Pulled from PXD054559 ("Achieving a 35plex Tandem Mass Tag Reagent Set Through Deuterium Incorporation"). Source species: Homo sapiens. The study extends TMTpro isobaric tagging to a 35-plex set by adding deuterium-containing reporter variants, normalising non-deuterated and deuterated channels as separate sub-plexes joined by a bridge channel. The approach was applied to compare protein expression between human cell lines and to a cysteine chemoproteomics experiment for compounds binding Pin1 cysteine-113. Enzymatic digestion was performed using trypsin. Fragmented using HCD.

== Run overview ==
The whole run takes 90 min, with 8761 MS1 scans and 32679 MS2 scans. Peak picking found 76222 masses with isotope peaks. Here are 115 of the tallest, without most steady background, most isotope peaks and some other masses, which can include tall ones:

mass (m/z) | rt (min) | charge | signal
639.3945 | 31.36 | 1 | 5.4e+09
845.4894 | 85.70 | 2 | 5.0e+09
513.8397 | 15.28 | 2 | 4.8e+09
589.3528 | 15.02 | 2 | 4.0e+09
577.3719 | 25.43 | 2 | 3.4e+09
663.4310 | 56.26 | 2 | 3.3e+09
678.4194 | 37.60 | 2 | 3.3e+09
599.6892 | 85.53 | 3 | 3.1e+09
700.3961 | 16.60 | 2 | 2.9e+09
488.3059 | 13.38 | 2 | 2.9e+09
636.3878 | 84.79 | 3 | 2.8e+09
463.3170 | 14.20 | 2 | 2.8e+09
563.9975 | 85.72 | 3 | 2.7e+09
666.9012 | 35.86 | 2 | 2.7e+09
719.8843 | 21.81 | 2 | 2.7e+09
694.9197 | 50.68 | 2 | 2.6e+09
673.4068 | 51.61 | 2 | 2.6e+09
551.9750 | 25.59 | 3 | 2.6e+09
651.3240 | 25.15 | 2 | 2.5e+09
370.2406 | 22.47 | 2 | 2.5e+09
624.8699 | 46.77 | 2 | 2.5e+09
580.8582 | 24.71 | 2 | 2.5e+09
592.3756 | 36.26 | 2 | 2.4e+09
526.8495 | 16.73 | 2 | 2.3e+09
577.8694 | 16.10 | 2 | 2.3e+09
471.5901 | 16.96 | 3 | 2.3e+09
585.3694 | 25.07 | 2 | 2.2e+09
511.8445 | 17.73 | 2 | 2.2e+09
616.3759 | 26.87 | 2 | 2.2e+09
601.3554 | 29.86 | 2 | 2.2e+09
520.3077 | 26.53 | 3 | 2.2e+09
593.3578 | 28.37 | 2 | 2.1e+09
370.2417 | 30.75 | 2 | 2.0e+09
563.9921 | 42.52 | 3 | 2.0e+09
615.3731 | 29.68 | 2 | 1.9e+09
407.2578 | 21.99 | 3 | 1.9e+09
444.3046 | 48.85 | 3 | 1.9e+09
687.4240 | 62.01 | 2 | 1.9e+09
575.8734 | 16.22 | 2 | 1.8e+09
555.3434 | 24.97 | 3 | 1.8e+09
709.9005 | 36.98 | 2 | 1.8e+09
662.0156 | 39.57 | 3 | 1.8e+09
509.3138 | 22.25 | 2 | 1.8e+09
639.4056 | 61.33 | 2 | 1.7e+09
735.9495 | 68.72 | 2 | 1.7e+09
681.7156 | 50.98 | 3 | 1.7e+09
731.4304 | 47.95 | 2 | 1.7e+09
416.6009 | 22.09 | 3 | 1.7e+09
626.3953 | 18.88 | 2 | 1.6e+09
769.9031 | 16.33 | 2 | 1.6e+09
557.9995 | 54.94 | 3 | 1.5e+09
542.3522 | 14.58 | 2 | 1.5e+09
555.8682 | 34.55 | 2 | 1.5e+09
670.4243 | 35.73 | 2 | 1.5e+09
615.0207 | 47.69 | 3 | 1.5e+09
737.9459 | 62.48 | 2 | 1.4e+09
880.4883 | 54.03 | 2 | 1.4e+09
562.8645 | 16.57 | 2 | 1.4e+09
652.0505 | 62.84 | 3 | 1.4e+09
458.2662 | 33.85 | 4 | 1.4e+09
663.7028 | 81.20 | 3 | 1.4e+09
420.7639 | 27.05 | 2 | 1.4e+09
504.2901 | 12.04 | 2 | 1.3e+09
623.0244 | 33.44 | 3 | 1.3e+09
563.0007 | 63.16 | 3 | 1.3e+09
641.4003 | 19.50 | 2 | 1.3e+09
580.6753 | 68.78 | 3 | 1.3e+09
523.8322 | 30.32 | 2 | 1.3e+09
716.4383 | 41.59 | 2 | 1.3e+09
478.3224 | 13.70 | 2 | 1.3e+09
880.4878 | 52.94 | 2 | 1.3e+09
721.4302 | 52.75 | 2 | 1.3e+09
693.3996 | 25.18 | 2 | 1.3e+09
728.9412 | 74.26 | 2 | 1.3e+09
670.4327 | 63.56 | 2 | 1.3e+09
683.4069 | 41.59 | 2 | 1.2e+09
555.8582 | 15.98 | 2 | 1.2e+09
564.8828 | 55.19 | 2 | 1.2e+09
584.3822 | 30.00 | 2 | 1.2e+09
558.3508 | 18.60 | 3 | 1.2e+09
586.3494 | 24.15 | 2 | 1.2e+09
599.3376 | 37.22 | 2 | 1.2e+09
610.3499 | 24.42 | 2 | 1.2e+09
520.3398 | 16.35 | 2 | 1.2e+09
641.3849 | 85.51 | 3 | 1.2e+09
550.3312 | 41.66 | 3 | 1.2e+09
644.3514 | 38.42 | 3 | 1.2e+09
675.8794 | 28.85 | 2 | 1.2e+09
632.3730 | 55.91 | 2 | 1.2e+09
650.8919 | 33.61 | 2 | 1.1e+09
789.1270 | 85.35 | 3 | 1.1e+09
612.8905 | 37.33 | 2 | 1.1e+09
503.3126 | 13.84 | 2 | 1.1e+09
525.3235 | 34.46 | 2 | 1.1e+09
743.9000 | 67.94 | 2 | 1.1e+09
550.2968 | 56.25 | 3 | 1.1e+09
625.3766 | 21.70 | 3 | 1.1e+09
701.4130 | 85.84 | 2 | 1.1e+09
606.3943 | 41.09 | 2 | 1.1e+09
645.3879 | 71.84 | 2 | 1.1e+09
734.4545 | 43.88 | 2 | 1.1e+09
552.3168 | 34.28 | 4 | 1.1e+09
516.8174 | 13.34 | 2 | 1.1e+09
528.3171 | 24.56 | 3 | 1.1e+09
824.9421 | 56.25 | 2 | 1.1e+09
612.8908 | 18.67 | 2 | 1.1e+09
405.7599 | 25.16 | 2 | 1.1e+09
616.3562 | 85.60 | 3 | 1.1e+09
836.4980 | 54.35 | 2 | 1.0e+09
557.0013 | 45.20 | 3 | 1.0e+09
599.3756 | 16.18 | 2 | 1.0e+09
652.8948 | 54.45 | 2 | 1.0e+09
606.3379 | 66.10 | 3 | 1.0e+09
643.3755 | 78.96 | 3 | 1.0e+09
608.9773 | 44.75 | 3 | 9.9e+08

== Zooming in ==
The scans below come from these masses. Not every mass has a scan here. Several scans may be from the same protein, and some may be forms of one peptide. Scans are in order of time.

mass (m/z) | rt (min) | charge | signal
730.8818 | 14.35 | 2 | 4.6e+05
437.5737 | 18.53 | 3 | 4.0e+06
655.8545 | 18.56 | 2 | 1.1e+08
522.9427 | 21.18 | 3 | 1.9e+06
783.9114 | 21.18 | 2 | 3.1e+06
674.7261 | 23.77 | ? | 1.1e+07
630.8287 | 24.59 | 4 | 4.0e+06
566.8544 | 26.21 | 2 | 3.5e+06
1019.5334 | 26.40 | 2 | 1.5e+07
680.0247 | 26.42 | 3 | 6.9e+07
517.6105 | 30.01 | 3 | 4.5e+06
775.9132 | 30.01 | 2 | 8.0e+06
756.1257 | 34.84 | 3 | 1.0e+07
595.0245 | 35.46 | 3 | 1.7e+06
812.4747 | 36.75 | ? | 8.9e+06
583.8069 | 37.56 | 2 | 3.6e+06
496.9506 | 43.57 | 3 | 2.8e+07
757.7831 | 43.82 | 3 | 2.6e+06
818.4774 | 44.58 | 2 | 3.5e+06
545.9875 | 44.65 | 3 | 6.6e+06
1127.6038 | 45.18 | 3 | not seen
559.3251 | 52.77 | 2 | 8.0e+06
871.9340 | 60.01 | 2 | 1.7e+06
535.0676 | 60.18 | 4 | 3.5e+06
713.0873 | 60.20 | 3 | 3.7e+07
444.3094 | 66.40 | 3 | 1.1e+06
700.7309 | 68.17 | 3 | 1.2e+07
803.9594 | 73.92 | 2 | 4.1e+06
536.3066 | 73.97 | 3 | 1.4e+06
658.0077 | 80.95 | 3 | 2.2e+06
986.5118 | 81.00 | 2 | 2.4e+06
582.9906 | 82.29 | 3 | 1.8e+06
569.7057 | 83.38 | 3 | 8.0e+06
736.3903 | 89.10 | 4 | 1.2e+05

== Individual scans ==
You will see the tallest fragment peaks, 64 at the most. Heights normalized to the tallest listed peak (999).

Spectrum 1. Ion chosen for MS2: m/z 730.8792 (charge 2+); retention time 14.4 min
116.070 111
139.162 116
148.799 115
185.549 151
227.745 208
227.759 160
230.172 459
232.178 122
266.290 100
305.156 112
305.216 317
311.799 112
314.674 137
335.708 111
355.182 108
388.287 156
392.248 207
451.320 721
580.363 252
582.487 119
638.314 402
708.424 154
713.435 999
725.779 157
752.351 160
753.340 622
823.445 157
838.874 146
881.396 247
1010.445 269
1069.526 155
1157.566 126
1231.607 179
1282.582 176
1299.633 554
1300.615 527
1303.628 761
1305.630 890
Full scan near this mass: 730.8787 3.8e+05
First choice: [+304.2071]-SMDDQEK[+304.2071] (0.99)
Protein: Serine-protein kinase ATM (ATM, Q13315)
Peaks accounted for:
y1+	451.32
y2+	580.36
y3+	708.42
y4+	823.45
y6+	1069.53
b1+	392.25
b3+	638.31
b4+	753.34
b5+	881.40
b6+	1010.45
intact tag	305.22

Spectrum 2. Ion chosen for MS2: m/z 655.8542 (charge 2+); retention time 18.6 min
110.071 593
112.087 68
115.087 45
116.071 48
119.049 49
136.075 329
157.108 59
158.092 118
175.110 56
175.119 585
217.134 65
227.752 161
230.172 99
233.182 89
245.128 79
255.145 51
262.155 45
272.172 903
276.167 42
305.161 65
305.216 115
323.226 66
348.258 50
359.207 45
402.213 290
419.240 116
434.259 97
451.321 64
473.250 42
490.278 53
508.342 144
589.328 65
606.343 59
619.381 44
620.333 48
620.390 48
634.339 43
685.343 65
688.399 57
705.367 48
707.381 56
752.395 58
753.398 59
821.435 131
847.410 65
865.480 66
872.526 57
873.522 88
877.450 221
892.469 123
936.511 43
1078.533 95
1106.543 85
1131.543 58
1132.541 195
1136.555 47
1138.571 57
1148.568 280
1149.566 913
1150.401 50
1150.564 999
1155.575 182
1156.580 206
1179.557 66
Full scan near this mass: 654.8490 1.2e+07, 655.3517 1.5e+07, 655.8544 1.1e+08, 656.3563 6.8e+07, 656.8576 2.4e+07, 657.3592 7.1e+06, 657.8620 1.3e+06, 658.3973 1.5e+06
First choice: [+304.2071]-EATTNAPFR (0.99)
Protein: Leukocyte elastase inhibitor (SERPINB1, P30740)
Peaks accounted for:
y1+	175.12
y3+	419.24
y4+	490.28
y6+	705.37
y8+	877.45
b1+	434.26
b3+	606.34
b4+	707.38
b5+	821.44
b6+	892.47
y1-H2O+	157.11
y1-NH3+	158.09
y2-NH3+	305.16
y3-NH3+	402.21
y4-NH3+	473.25
immonium R-NH3	112.09
intact tag	305.22

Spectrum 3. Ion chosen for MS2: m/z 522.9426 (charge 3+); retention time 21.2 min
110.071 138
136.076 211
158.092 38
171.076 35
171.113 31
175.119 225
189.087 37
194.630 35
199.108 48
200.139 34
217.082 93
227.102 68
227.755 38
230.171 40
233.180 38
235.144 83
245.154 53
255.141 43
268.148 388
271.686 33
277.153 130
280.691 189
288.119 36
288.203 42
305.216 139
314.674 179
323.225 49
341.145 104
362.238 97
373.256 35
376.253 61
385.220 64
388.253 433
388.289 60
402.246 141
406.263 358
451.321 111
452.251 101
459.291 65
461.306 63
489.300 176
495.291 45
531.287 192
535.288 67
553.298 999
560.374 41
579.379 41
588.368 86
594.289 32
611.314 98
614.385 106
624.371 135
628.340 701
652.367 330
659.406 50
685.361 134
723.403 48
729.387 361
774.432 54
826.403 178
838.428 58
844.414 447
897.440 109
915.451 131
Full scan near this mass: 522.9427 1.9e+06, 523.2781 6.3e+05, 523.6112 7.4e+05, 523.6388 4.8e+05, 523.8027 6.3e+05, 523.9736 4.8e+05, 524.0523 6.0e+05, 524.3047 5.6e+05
First choice: [+304.2071]-TM[+15.9949]VADTPENLR (0.99)
Protein: LIM and SH3 domain protein 1 (LASP1, Q14847)
Peaks accounted for:
y1+	175.12
y2+	288.20
y3+	402.25
y4+	531.29
y5+	628.34
y5++	314.67
y6+	729.39
y7+	844.41
y8+	915.45
b1+	406.26
b2+	553.30
b3+	652.37
b4+	723.40
b5+	838.43
y1-NH3+	158.09
y3-NH3+	385.22
y5-NH3+	611.31
y7-H2O+	826.40
y8-H2O+	897.44
b2-CH4SO+	489.30
b2-H2O+	535.29
b3-CH4SO+	588.37
b4-CH4SO+	659.41
b5-CH4SO+	774.43
a3+	624.37
internal VA	171.11
internal DT-CO	189.09
internal TP	199.11
internal DT	217.08
internal PE	227.10
internal ADT	288.12
internal PEN	341.15
intact tag	305.22

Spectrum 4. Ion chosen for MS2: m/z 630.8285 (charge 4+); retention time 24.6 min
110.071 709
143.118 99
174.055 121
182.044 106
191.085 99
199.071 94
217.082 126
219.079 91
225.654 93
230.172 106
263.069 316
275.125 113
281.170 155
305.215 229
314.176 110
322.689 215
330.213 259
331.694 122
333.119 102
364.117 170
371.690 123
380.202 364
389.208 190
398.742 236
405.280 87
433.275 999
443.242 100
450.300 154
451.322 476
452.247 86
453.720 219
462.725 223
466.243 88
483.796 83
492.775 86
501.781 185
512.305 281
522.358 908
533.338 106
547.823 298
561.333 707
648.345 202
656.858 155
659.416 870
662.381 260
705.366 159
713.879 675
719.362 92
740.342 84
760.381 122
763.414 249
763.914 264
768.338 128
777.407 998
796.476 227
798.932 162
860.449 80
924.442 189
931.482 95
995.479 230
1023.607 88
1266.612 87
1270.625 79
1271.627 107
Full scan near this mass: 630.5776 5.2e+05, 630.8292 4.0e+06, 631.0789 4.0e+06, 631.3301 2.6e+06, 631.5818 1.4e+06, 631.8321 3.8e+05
First choice: [+304.2071]-QQTDM[+15.9949]AVNW[+31.9898]AGGLHHAK[+304.2071] (0.90)
Protein: Histone deacetylase 2 (HDAC2, Q92769)
Peaks accounted for:
y1+	451.32
y2+	522.36
y3+	659.42
y3++	330.21
y4+	796.48
y4++	398.74
y6++	483.80
y7+	1023.61
y7++	512.31
y8++	547.82
y9++	656.86
y10++	713.88
y11++	763.41
y12++	798.93
b1+	433.28
b2+	561.33
b3+	662.38
b4+	777.41
b5+	924.44
b6+	995.48
y9-NH3++	648.35
y10-NH3++	705.37
b4-NH3+	760.38
b5-CH4SO+	860.45
b6-CH4SO+	931.48
a1+	405.28
a2+	533.34
internal M[+15.9949]A-CO	191.09
internal TD-H2O	199.07
internal TD	217.08
internal M[+15.9949]A	219.08
internal DM[+15.9949]	263.07
internal HH	275.13
internal NW[+31.9898]	333.12
internal TDM[+15.9949]	364.12
immonium H	110.07
intact tag	305.22
y11++ M+1	763.91

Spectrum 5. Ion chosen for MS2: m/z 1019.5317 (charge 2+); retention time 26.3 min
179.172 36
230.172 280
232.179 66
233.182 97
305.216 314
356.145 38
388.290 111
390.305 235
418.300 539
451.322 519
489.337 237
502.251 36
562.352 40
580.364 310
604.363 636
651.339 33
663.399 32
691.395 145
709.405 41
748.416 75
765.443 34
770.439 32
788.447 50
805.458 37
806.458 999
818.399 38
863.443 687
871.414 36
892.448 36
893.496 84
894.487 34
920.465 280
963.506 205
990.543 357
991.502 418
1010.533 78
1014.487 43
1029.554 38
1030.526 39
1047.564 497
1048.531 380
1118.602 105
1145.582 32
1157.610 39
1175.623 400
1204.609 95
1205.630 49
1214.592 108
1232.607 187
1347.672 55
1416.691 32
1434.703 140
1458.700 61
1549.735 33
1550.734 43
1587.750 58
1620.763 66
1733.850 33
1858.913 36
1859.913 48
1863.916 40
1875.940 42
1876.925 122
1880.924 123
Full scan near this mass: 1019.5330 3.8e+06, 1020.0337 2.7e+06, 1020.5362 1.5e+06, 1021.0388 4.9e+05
First choice: [+304.2071]-LADSGDGAGPSPEEK[+304.2071] (0.99)
Protein: G-patch domain and KOW motifs-containing protein (GPKOW, Q92917)
Peaks accounted for:
y1+	451.32
y2+	580.36
y3+	709.41
y4+	806.46
y5+	893.50
y6+	990.54
y7+	1047.56
y8+	1118.60
y9+	1175.62
y11+	1347.67
y12+	1434.70
y13+	1549.74
y14+	1620.76
b1+	418.30
b2+	489.34
b3+	604.36
b4+	691.40
b5+	748.42
b6+	863.44
b7+	920.47
b8+	991.50
b9+	1048.53
b10+	1145.58
b11+	1232.61
b13+	1458.70
b14+	1587.75
y2-H2O+	562.35
y4-H2O+	788.45
y7-H2O+	1029.55
y9-H2O+	1157.61
y12-H2O+	1416.69
b11-H2O+	1214.59
a1+	390.31
a4+	663.40
a8+	963.51
a11+	1204.61
prec-H2O++	1010.53
internal PEE	356.15
intact tag	305.22
y13+ M+1	1550.73

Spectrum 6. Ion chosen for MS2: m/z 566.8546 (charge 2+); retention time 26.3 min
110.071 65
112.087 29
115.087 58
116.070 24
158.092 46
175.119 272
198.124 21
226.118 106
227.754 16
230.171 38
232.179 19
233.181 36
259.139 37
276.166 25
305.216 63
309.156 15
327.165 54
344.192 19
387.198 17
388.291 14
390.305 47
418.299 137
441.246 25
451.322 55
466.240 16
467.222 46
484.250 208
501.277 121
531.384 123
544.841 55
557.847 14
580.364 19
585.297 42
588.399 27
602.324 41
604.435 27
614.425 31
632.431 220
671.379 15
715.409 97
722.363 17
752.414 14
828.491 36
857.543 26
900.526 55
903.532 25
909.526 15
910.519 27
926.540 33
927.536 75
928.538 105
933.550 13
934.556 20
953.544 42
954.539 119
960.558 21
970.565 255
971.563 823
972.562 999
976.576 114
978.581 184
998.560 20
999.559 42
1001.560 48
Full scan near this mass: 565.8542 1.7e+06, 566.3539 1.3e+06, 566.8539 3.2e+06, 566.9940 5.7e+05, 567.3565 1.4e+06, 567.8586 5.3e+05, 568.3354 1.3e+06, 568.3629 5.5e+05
First choice: [+304.2071]-LLTPQTR (0.95)
Protein: Protocadherin-1 (PCDH1, Q08174)
Peaks accounted for:
y1+	175.12
y2+	276.17
y4+	501.28
y5+	602.32
y6+	715.41
b1+	418.30
b2+	531.38
b3+	632.43
b5+	857.54
y1-NH3+	158.09
y2-NH3+	259.14
y3-NH3+	387.20
y4-NH3+	484.25
y5-NH3+	585.30
b3-H2O+	614.43
a1+	390.31
a3+	604.44
prec-H2O++	557.85
internal TPQ-H2O	309.16
internal TPQ	327.17
immonium R-NH3	112.09
intact tag	305.22

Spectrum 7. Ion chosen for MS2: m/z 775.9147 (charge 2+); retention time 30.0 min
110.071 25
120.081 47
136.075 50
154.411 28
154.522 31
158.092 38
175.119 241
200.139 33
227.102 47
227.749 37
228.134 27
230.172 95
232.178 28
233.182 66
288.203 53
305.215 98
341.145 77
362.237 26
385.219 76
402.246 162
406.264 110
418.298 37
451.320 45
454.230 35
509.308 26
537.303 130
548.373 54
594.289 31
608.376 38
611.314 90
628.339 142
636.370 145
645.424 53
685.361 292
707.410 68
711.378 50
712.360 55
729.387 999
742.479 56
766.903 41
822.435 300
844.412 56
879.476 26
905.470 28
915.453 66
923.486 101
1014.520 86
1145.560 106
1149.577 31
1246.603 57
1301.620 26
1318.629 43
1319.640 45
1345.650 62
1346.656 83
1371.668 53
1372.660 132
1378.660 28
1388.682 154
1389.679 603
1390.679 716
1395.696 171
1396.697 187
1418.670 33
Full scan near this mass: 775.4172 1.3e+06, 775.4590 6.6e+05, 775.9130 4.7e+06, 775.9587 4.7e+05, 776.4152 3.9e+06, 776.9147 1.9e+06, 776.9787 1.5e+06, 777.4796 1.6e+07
Against scan 3, this peptide measures about 15.99 Da lighter. Shared peaks include that scan's b1+, y1+, y2+, y3+, y5+, y6+, y7+ and y8+. Shifted by that mass: that scan's b2+ to 537.30, b3+ to 636.37, b4+ to 707.41, b5+ to 822.44.
First choice: [+304.2071]-TMVADTPENLR (0.99)
Protein: LIM and SH3 domain protein 1 (LASP1, Q14847)
Peaks accounted for:
y1+	175.12
y2+	288.20
y3+	402.25
y5+	628.34
y6+	729.39
y7+	844.41
y8+	915.45
y9+	1014.52
y10+	1145.56
b1+	406.26
b2+	537.30
b3+	636.37
b4+	707.41
b5+	822.44
b6+	923.49
b8+	1149.58
y1-NH3+	158.09
y3-NH3+	385.22
y5-NH3+	611.31
y6-H2O+	711.38
y6-NH3+	712.36
b6-H2O+	905.47
b9-NH3+	1246.60
a2+	509.31
a3+	608.38
prec-H2O++	766.90
internal NL-CO	200.14
internal PE	227.10
internal NL	228.13
internal PEN	341.15
internal PENL	454.23
intact tag	305.22

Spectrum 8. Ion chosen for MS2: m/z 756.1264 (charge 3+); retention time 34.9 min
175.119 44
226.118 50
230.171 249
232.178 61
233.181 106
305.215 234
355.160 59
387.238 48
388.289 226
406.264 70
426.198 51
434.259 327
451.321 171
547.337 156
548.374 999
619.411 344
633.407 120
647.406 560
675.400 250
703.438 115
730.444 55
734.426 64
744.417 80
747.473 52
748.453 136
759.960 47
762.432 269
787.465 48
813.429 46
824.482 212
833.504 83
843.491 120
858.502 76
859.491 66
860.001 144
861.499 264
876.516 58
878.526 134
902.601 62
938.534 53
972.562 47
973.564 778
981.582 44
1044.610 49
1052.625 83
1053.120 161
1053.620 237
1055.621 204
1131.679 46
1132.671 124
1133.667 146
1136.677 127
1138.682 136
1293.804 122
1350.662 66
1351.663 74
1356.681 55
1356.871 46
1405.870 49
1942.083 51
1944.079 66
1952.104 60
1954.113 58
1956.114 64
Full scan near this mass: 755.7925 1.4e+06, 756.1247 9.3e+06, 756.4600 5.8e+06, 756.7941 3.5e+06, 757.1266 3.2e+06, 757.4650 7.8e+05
First choice: [+304.2071]-ELQSVK[+304.2071]PQEAPK[+304.2071] (0.99)
Protein: G-patch domain and KOW motifs-containing protein (GPKOW, Q92917)
Peaks accounted for:
y1+	451.32
y2+	548.37
y3+	619.41
y4+	748.45
y5+	876.52
y6+	973.56
y7+	1405.87
y7++	703.44
b1+	434.26
b2+	547.34
b3+	675.40
b4+	762.43
b5+	861.50
b6+	1293.80
b6++	647.41
b8++	759.96
b9++	824.48
b10++	860.00
y4-H2O+	730.44
y5-H2O+	858.50
y5-NH3+	859.49
b4-H2O+	744.42
b5-H2O+	843.49
a1+	406.26
a5+	833.50
internal PQ	226.12
internal PQE	355.16
internal PQEA	426.20
internal QSVK[+304.2071]	747.47
internal K[+304.2071]PQE	787.47
intact tag	305.22

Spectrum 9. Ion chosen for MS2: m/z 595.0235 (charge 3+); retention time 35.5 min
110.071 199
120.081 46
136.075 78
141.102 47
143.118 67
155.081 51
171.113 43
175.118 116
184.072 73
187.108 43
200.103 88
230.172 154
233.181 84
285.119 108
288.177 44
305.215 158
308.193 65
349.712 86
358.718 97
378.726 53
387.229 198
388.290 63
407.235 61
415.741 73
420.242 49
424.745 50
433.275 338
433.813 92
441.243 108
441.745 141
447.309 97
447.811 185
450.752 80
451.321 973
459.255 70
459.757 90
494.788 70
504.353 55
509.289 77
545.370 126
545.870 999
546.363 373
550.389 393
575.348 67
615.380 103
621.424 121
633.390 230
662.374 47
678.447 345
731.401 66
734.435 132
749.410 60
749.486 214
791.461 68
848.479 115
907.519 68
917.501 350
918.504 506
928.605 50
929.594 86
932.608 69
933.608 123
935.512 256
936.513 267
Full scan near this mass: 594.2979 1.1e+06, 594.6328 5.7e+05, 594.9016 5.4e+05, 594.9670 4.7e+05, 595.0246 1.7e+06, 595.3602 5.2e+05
First choice: [+304.2071]-QLSTGGSVAGAVK[+304.2071] (0.99)
Protein: Histone deacetylase 2 (HDAC2, Q92769)
Peaks accounted for:
y1+	451.32
y2+	550.39
y3+	621.42
y4+	678.45
y5+	749.49
b1+	433.28
b2+	546.36
b3+	633.39
b4+	734.44
b5+	791.46
b6+	848.48
b7+	935.51
b3-H2O+	615.38
b7-H2O+	917.50
a7+	907.52
internal VA-CO	143.12
internal VA	171.11
internal SV	187.11
internal AGA	200.10
intact tag	305.22
b7+ M+1	936.51

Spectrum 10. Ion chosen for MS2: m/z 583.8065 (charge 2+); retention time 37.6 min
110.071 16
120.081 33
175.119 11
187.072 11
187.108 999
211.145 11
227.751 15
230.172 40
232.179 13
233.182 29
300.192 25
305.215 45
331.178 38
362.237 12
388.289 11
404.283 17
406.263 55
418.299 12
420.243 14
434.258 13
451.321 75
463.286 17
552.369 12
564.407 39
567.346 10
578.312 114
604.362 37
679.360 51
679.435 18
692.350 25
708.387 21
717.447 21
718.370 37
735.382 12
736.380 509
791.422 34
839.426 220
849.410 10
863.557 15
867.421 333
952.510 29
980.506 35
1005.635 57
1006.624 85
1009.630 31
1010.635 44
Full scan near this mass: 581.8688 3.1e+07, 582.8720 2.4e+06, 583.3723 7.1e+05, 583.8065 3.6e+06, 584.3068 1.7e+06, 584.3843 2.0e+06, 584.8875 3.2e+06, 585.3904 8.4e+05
First choice: [+304.2071]-TGDTGMLPA (0.99)
Protein: LIM and SH3 domain protein 1 (LASP1, Q14847)
Peaks accounted for:
y2+	187.11
y3+	300.19
b1+	406.26
b2+	463.29
b3+	578.31
b4+	679.36
b5+	736.38
b6+	867.42
b7+	980.51
b5-H2O+	718.37
b6-H2O+	849.41
a5+	708.39
a6+	839.43
a7+	952.51
internal LP	211.15
intact tag	305.22

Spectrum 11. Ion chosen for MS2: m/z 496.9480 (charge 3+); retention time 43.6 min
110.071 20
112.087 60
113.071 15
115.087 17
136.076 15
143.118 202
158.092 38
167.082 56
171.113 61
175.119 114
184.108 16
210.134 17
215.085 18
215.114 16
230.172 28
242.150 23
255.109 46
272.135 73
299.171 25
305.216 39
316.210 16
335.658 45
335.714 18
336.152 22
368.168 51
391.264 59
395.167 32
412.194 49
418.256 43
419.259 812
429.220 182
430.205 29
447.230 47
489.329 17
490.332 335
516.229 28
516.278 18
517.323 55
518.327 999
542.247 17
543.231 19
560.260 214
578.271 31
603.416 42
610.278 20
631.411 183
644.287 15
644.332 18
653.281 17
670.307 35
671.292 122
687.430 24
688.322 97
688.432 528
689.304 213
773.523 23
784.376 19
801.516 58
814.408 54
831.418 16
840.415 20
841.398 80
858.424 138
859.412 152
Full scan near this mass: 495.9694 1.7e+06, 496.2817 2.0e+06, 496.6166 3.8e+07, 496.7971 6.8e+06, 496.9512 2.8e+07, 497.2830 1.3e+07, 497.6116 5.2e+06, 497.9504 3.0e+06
First choice: no reliable match

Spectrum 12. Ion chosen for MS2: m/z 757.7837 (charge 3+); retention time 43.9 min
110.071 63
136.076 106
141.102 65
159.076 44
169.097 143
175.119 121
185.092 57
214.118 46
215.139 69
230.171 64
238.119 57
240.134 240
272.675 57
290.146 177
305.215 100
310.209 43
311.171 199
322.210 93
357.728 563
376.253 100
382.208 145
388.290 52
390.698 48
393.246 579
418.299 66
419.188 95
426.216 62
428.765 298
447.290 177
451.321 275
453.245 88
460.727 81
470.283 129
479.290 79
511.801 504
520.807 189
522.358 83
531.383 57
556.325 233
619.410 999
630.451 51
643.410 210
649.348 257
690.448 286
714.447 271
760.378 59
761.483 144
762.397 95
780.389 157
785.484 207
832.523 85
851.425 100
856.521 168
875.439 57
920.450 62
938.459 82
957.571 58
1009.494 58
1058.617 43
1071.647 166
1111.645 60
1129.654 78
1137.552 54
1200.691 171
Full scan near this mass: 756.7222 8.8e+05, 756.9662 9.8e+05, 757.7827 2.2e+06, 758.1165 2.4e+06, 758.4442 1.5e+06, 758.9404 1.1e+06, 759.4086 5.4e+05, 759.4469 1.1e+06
First choice: [+304.2071]-AAPVAAATTAAPAAAAAPAK[+304.2071] (0.99)
Protein: Large ribosomal subunit protein uL10 (RPLP0, P05388)
Peaks accounted for:
y1+	451.32
y2+	522.36
y3+	619.41
y3++	310.21
y4+	690.45
y5+	761.48
y6+	832.52
y9+	1071.65
b1+	376.25
b2+	447.29
b4+	643.41
b5+	714.45
b6+	785.48
b7+	856.52
b8+	957.57
b9+	1058.62
b10+	1129.65
b11+	1200.69
y8-NH3++	479.29
b10-H2O+	1111.65
internal AAA	214.12
internal AAP	240.13
internal AAPA	311.17
internal PAAAA	382.21
internal PAAAAA	453.25
intact tag	305.22

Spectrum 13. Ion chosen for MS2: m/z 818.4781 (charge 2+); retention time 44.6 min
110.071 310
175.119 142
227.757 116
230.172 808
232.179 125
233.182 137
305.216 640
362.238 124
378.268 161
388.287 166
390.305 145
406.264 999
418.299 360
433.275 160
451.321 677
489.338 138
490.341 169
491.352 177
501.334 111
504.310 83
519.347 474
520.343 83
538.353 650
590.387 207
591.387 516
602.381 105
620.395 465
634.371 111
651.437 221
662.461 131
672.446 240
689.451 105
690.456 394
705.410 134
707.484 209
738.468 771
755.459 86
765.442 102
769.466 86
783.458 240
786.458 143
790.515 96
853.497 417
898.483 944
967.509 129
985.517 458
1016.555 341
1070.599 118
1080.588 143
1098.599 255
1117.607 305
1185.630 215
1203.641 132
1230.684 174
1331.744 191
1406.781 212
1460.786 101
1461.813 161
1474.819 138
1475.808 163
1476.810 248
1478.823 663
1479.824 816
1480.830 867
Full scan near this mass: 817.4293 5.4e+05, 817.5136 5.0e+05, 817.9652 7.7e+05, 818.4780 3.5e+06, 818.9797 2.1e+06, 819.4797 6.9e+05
First choice: [+304.2071]-TITYDSLSK[+304.2071] (0.99)
Protein: Leucine-rich repeat transmembrane protein FLRT3 (FLRT3, Q9NZU0)
Peaks accounted for:
y1+	451.32
y2+	538.35
y3+	651.44
y4+	738.47
y5+	853.50
y6+	1016.56
y7+	1117.61
y8+	1230.68
b1+	406.26
b2+	519.35
b3+	620.40
b4+	783.46
b5+	898.48
b6+	985.52
b7+	1098.60
b8+	1185.63
y2-H2O+	520.34
b2-H2O+	501.33
b3-H2O+	602.38
b4-H2O+	765.44
b6-H2O+	967.51
b7-H2O+	1080.59
a1+	378.27
a2+	491.35
a4+	755.46
a7+	1070.60
intact tag	305.22

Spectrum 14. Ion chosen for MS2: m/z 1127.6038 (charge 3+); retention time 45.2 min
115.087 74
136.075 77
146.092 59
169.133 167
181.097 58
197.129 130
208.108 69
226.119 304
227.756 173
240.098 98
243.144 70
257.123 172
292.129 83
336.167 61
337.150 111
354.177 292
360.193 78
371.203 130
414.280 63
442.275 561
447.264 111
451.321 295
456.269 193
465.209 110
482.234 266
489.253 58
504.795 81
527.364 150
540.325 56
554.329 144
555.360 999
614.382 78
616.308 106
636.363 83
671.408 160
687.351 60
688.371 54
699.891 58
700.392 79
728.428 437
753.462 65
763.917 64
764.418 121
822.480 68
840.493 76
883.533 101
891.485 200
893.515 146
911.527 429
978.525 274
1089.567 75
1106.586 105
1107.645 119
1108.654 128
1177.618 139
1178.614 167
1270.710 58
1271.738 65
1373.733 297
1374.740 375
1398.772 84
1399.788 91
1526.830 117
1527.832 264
First choice: [+304.2071]-HIPTSAPVYQQPQQQPVAQSYGGYK[+304.2071] (0.99)
Protein: LIM and SH3 domain protein 1 (LASP1, Q14847)
Peaks accounted for:
y1+	451.32
y2+	614.38
y3+	671.41
y4+	728.43
y5+	891.49
y6+	978.53
y7+	1106.59
y8+	1177.62
y10+	1373.73
b1+	442.28
b2+	555.36
b4+	753.46
b5+	840.49
b6+	911.53
b6++	456.27
b7++	504.80
b8+	1107.65
b8++	554.33
b9+	1270.71
b10+	1398.77
b10++	699.89
b11+	1526.83
b11++	763.92
y7-NH3+	1089.57
y18-NH3++	1178.61
b5-H2O+	822.48
b6-H2O+	893.52
b6-H2O++	447.26
a1+	414.28
a2+	527.36
a6+	883.53
internal PV-CO	169.13
internal PV	197.13
internal QP	226.12
internal QQ	257.12
internal YQ	292.13
internal QQP	354.18
internal PVY	360.19
internal QQPQ	482.23
internal PVYQQ	616.31
immonium Y	136.08
b10++ M+1	700.39
b8+ M+1	1108.65
y10+ M+1	1374.74
b10+ M+1	1399.79

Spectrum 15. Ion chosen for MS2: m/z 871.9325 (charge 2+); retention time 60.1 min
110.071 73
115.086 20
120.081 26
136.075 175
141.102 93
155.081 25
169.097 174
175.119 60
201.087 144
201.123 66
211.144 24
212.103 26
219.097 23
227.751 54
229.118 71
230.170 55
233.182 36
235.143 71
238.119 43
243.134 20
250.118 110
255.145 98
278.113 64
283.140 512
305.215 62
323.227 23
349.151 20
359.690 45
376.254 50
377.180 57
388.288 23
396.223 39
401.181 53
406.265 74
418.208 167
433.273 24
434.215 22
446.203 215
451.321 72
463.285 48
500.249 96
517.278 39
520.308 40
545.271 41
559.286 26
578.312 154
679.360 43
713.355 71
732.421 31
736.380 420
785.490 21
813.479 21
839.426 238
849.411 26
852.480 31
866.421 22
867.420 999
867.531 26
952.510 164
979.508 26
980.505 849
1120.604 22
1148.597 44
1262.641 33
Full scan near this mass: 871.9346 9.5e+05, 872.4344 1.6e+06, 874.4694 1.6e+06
Against scan 10, this peptide measures about 576.25 Da heavier. The peaks in common include that scan's b1+, b2+, b3+, b4+, b5+, b6+ and b7+.
First choice: [+304.2071]-TGDTGMLPANYVEA (0.99)
Protein: LIM and SH3 domain protein 1 (LASP1, Q14847)
Peaks accounted for:
y2+	219.10
b1+	406.27
b2+	463.29
b3+	578.31
b4+	679.36
b5+	736.38
b6+	867.42
b7+	980.51
b9+	1148.60
b10+	1262.64
y2-H2O+	201.09
b6-H2O+	849.41
a6+	839.43
a7+	952.51
a9+	1120.60
internal PA-CO	141.10
internal PA	169.10
internal VE-CO	201.12
internal LP	211.14
internal VE	229.12
internal NY-CO	250.12
internal NY	278.11
internal PAN	283.14
internal ANY	349.15
internal NYV	377.18
internal LPAN	396.22
internal PANY	446.20
internal PANYV	545.27
immonium Y	136.08
intact tag	305.22

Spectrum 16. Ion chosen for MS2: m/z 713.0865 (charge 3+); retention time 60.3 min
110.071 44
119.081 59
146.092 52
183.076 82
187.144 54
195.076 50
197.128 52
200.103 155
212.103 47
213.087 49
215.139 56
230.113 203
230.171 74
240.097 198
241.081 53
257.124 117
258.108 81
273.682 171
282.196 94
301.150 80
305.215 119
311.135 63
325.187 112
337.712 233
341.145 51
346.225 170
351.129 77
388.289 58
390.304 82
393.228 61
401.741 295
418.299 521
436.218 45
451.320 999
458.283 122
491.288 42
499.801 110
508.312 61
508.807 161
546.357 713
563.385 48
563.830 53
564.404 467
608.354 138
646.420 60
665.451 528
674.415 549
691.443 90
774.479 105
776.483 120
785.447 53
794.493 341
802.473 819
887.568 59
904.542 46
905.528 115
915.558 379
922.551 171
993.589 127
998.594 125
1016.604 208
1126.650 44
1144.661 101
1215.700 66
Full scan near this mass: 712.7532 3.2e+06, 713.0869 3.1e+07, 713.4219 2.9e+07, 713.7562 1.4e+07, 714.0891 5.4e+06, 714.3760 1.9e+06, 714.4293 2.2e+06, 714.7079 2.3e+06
First choice: [+304.2071]-LQQQLTQAQETLK[+304.2071] (0.99)
Protein: Transducin beta-like protein 2 (TBL2, Q9Y4P3)
Peaks accounted for:
y1+	451.32
y2+	564.40
y3+	665.45
y4+	794.49
y5+	922.55
y6+	993.59
b1+	418.30
b2+	546.36
b3+	674.42
b4+	802.47
b5+	915.56
b6+	1016.60
b7+	1144.66
b8+	1215.70
y4-H2O+	776.48
y5-H2O+	904.54
y5-NH3+	905.53
b4-NH3+	785.45
b6-H2O+	998.59
b7-H2O+	1126.65
a1+	390.30
a3+	646.42
a4+	774.48
a5+	887.57
internal LT-CO	187.14
internal LT-H2O	197.13
internal QA	200.10
internal TQ-H2O	212.10
internal LT	215.14
internal TQ	230.11
internal QE-H2O	240.10
internal QQ	257.12
internal QE	258.11
internal TQA	301.15
intact tag	305.22

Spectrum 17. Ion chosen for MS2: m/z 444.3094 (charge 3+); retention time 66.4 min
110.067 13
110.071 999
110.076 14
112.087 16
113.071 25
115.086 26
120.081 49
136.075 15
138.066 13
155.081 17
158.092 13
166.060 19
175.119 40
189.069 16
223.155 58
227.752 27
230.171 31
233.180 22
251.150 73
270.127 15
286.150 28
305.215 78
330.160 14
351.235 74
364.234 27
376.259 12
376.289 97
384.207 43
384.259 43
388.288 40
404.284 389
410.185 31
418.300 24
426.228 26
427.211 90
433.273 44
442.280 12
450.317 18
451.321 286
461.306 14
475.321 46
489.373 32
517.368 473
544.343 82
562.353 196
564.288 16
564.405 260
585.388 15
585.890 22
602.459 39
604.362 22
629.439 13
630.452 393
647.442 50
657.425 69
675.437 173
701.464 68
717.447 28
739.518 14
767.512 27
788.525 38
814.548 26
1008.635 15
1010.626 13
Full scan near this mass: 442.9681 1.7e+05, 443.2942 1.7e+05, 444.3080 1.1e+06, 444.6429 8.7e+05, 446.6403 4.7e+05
First choice: no confident match

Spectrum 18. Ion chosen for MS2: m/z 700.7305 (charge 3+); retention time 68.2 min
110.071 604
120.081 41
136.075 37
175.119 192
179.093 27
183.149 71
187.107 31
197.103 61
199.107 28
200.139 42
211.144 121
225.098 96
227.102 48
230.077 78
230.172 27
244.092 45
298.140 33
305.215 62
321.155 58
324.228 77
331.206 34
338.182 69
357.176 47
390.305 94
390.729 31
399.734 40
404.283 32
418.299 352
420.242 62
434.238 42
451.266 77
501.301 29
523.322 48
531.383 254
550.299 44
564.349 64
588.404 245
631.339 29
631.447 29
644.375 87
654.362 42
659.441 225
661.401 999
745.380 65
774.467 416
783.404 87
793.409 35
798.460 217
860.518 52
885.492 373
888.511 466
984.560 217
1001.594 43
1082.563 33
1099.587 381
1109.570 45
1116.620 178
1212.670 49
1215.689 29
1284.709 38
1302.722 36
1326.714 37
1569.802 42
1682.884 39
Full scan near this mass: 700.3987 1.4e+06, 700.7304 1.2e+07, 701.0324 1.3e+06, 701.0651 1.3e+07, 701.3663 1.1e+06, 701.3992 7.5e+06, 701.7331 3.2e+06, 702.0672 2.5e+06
First choice: [+304.2071]-ILGADNIDVSHPIIYR (0.99)
Protein: Protein fem-1 homolog B (FEM1B, Q9UK73)
Peaks accounted for:
y1+	175.12
y2+	338.18
y3+	451.27
y4+	564.35
y5+	661.40
y5++	331.21
y6+	798.46
y6++	399.73
y7+	885.49
y8+	984.56
y9+	1099.59
y9++	550.30
y10+	1212.67
y11+	1326.71
y14+	1569.80
y15+	1682.88
b1+	418.30
b2+	531.38
b3+	588.40
b4+	659.44
b5+	774.47
b6+	888.51
b7+	1001.59
b8+	1116.62
b9+	1215.69
b10+	1302.72
y2-NH3+	321.16
y3-NH3+	434.24
y5-NH3+	644.38
y9-NH3+	1082.56
b10-H2O+	1284.71
a1+	390.31
a4+	631.45
a6+	860.52
internal PI-CO	183.15
internal VS	187.11
internal SH-CO	197.10
internal PI	211.14
internal SH	225.10
internal DN	230.08
internal GAD	244.09
internal PII	324.23
internal LGAD	357.18
immonium H	110.07
immonium Y	136.08
intact tag	305.22

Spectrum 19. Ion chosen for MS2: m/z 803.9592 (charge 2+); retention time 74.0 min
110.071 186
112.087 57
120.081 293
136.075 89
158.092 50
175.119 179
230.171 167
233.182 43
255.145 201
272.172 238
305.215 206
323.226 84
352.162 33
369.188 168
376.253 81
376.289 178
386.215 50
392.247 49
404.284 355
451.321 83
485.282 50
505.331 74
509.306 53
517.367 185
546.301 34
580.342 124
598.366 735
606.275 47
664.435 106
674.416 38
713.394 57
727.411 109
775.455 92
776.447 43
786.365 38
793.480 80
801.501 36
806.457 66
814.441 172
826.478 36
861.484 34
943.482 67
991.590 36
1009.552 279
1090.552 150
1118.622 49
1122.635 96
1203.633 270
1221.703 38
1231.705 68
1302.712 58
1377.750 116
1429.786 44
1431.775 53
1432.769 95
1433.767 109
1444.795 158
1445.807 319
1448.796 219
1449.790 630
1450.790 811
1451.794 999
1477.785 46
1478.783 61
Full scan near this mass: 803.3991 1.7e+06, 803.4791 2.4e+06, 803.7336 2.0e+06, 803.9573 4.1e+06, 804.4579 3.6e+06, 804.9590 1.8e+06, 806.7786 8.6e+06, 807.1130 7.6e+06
First choice: [+304.2071]-VLFETDLVNPR (0.99)
Protein: Nidogen-1 (NID1, P14543)
Peaks accounted for:
y1+	175.12
y2+	272.17
y3+	386.22
y4+	485.28
y5+	598.37
y6+	713.39
y7+	814.44
y8+	943.48
y9+	1090.55
y10+	1203.63
b1+	404.28
b2+	517.37
b3+	664.44
b4+	793.48
b6+	1009.55
b7+	1122.64
b8+	1221.70
y1-NH3+	158.09
y2-NH3+	255.15
y3-NH3+	369.19
a1+	376.29
immonium R-NH3	112.09
immonium F	120.08
intact tag	305.22

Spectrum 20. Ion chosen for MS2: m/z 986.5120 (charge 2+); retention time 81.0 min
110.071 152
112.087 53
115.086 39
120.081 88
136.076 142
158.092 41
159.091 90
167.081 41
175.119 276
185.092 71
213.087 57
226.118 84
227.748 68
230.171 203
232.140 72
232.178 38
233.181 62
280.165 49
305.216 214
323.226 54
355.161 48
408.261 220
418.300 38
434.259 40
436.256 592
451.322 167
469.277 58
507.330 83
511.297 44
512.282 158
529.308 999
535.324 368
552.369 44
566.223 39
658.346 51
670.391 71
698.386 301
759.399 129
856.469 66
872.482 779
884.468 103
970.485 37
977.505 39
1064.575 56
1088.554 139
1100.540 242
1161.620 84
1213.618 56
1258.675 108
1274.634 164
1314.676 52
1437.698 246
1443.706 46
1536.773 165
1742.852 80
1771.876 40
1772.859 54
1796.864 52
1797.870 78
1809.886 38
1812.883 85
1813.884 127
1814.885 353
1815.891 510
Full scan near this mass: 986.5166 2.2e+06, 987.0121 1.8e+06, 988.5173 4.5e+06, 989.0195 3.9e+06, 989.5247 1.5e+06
First choice: [+304.2071]-MVYWTDITEPSIGR (0.99)
Protein: Nidogen-1 (NID1, P14543)
Peaks accounted for:
y1+	175.12
y2+	232.14
y5+	529.31
y6+	658.35
y7+	759.40
y8+	872.48
y10+	1088.55
y11+	1274.63
y12+	1437.70
y13+	1536.77
b1+	436.26
b2+	535.32
b3+	698.39
b4+	884.47
b6+	1100.54
b7+	1213.62
b8+	1314.68
b9+	1443.71
y1-NH3+	158.09
y5-H2O+	511.30
y5-NH3+	512.28
y9-NH3+	970.49
a1+	408.26
a2+	507.33
a3+	670.39
a4+	856.47
prec-H2O++	977.51
internal PS-H2O	167.08
internal PS	185.09
internal YWTD	566.22
immonium R-NH3	112.09
immonium Y	136.08
immonium W	159.09
intact tag	305.22

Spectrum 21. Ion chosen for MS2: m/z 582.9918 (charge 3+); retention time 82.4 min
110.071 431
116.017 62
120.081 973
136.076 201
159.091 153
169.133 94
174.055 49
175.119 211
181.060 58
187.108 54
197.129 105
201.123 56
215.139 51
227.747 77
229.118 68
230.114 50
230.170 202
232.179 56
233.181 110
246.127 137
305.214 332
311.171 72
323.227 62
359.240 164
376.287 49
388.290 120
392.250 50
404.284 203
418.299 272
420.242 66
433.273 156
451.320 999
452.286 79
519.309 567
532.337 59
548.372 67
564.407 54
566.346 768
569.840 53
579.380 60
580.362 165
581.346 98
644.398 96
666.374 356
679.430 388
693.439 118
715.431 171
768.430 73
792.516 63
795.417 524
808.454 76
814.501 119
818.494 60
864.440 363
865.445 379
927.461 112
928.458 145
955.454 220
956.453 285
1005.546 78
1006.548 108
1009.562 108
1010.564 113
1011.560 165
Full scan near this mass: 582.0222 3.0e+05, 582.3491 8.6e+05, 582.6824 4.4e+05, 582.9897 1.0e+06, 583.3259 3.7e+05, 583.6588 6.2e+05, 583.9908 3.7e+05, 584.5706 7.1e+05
First choice: [+304.2071]-VDFEC[+57.0215]ILDK[+304.2071] (0.99)
Protein: FAST kinase domain-containing protein 1, mitochondrial (FASTKD1, Q53R41)
Peaks accounted for:
y1+	451.32
y2+	566.35
y3+	679.43
y4+	792.52
b1+	404.28
b2+	519.31
b3+	666.37
b4+	795.42
b5+	955.45
a1+	376.29
a5+	927.46
internal LD-CO	201.12
internal LD	229.12
immonium F	120.08
intact tag	305.21

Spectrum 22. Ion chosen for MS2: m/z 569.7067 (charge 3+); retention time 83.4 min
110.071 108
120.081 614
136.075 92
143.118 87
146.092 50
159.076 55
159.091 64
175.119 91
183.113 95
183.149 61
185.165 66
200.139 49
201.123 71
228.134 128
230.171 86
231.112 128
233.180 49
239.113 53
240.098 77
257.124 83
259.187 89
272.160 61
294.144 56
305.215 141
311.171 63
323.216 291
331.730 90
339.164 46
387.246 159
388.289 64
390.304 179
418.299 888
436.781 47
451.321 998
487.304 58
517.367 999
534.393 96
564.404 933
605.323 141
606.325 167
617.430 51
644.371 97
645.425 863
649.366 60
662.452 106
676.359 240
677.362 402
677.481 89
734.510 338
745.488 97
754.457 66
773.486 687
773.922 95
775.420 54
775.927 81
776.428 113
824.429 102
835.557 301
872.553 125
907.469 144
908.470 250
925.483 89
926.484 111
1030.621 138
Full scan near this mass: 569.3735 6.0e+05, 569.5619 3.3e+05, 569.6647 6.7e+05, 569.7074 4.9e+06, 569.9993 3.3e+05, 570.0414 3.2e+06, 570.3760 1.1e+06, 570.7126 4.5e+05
First choice: [+304.2071]-IVQQVTGILK[+304.2071] (0.99)
Protein: Proton-coupled zinc antiporter SLC30A5 (SLC30A5, Q8TAD4)
Peaks accounted for:
y1+	451.32
y2+	564.40
y4+	734.51
y5+	835.56
b1+	418.30
b2+	517.37
b3+	645.43
b4+	773.49
b5+	872.55
b7+	1030.62
a1+	390.30
a3+	617.43
a4+	745.49
internal TG	159.08
internal VT-H2O	183.11
internal VQ-CO	200.14
internal VT	201.12
internal VQ	228.13
internal QQ	257.12
internal TGI	272.16
intact tag	305.22

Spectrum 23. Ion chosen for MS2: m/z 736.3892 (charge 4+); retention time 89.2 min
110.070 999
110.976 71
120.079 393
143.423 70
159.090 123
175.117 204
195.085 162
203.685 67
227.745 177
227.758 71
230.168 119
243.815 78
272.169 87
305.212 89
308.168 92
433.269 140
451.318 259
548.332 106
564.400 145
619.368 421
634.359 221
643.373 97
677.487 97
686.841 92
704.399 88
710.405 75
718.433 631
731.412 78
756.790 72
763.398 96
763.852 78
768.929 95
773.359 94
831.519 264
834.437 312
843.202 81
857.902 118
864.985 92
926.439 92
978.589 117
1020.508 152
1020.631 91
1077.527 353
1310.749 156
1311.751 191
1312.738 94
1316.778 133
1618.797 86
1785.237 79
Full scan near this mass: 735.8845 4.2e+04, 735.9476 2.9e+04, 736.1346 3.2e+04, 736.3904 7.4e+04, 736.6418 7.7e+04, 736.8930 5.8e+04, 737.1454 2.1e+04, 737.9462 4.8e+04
First choice: [+304.2071]-ATAAVIFLHGLGDTGHGWAEAFAGIR (0.90)
Protein: Acyl-protein thioesterase 1 (LYPLA1, O75608)
Peaks accounted for:
y1+	175.12
y6+	634.36
y7+	763.40
y8+	834.44
y9+	1020.51
y10+	1077.53
y13++	686.84
y17++	857.90
y18++	926.44
b3+	548.33
b4+	619.37
b5+	718.43
b6+	831.52
b7+	978.59
b10++	643.37
b15++	864.99
y15-H2O++	763.85
internal HG	195.09
internal LHG	308.17
immonium H	110.07
immonium F	120.08
immonium W	159.09
intact tag	305.21

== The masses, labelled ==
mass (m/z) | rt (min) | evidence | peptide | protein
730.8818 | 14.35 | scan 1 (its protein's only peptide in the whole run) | [+304.2071]-SMDDQEK[+304.2071] | ATM (rests on one peptide)
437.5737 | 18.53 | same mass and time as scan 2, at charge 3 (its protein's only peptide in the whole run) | [+304.2071]-EATTNAPFR | SERPINB1 (rests on one peptide)
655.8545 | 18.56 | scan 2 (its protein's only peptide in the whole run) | [+304.2071]-EATTNAPFR | SERPINB1 (rests on one peptide)
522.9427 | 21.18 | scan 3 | [+304.2071]-TM[+15.9949]VADTPENLR | LASP1
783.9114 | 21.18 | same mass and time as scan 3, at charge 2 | [+304.2071]-TM[+15.9949]VADTPENLR | LASP1
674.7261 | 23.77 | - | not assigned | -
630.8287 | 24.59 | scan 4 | [+304.2071]-QQTDM[+15.9949]AVNW[+31.9898]AGGLHHAK[+304.2071] | HDAC2
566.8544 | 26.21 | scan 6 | [+304.2071]-LLTPQTR | PCDH1
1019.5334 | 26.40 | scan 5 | [+304.2071]-LADSGDGAGPSPEEK[+304.2071] | GPKOW
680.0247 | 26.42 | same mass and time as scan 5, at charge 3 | [+304.2071]-LADSGDGAGPSPEEK[+304.2071] | GPKOW
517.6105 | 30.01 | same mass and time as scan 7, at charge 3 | [+304.2071]-TMVADTPENLR | LASP1
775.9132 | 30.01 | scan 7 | [+304.2071]-TMVADTPENLR | LASP1
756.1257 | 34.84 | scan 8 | [+304.2071]-ELQSVK[+304.2071]PQEAPK[+304.2071] | GPKOW
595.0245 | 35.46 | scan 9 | [+304.2071]-QLSTGGSVAGAVK[+304.2071] | HDAC2
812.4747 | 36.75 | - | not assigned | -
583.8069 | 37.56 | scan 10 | [+304.2071]-TGDTGMLPA | LASP1
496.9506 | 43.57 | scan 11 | not assigned | -
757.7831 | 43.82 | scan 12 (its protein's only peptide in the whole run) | [+304.2071]-AAPVAAATTAAPAAAAAPAK[+304.2071] | RPLP0 (rests on one peptide)
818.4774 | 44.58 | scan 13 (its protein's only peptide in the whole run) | [+304.2071]-TITYDSLSK[+304.2071] | FLRT3 (rests on one peptide)
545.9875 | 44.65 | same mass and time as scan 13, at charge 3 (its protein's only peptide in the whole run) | [+304.2071]-TITYDSLSK[+304.2071] | FLRT3 (rests on one peptide)
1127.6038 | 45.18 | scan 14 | [+304.2071]-HIPTSAPVYQQPQQQPVAQSYGGYK[+304.2071] | LASP1
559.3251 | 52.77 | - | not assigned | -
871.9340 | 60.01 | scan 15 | [+304.2071]-TGDTGMLPANYVEA | LASP1
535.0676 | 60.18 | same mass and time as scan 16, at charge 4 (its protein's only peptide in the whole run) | [+304.2071]-LQQQLTQAQETLK[+304.2071] | TBL2 (rests on one peptide)
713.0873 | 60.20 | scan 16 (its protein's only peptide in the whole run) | [+304.2071]-LQQQLTQAQETLK[+304.2071] | TBL2 (rests on one peptide)
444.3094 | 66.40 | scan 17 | not assigned | -
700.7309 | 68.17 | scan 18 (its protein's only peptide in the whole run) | [+304.2071]-ILGADNIDVSHPIIYR | FEM1B (rests on one peptide)
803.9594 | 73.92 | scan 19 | [+304.2071]-VLFETDLVNPR | NID1
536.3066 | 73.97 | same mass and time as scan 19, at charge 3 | [+304.2071]-VLFETDLVNPR | NID1
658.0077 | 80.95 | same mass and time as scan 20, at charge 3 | [+304.2071]-MVYWTDITEPSIGR | NID1
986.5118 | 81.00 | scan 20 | [+304.2071]-MVYWTDITEPSIGR | NID1
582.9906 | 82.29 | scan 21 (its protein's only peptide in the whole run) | [+304.2071]-VDFEC[+57.0215]ILDK[+304.2071] | FASTKD1 (rests on one peptide)
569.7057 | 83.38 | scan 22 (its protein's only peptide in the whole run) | [+304.2071]-IVQQVTGILK[+304.2071] | SLC30A5 (rests on one peptide)
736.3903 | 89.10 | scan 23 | [+304.2071]-ATAAVIFLHGLGDTGHGWAEAFAGIR | LYPLA1

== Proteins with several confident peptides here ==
- Scans 3, 7, 10, 14 and 15: 4 peptides of LIM and SH3 domain protein 1 (LASP1, Q14847). These scans cover residues 63-73, 163-187 and 247-260 of its 261 residues.
- Scans 4 and 9: 2 peptides of Histone deacetylase 2 (HDAC2, Q92769). These scans cover residues 112-124 and 128-144 of its 488 residues.
- Scans 5 and 8: 2 peptides of G-patch domain and KOW motifs-containing protein (GPKOW, Q92917). These scans cover residues 32-46 and 56-67 of its 476 residues.
- Scans 19 and 20: 2 peptides of Nidogen-1 (NID1, P14543). These scans cover residues 991-1004 and 1057-1067 of its 1247 residues.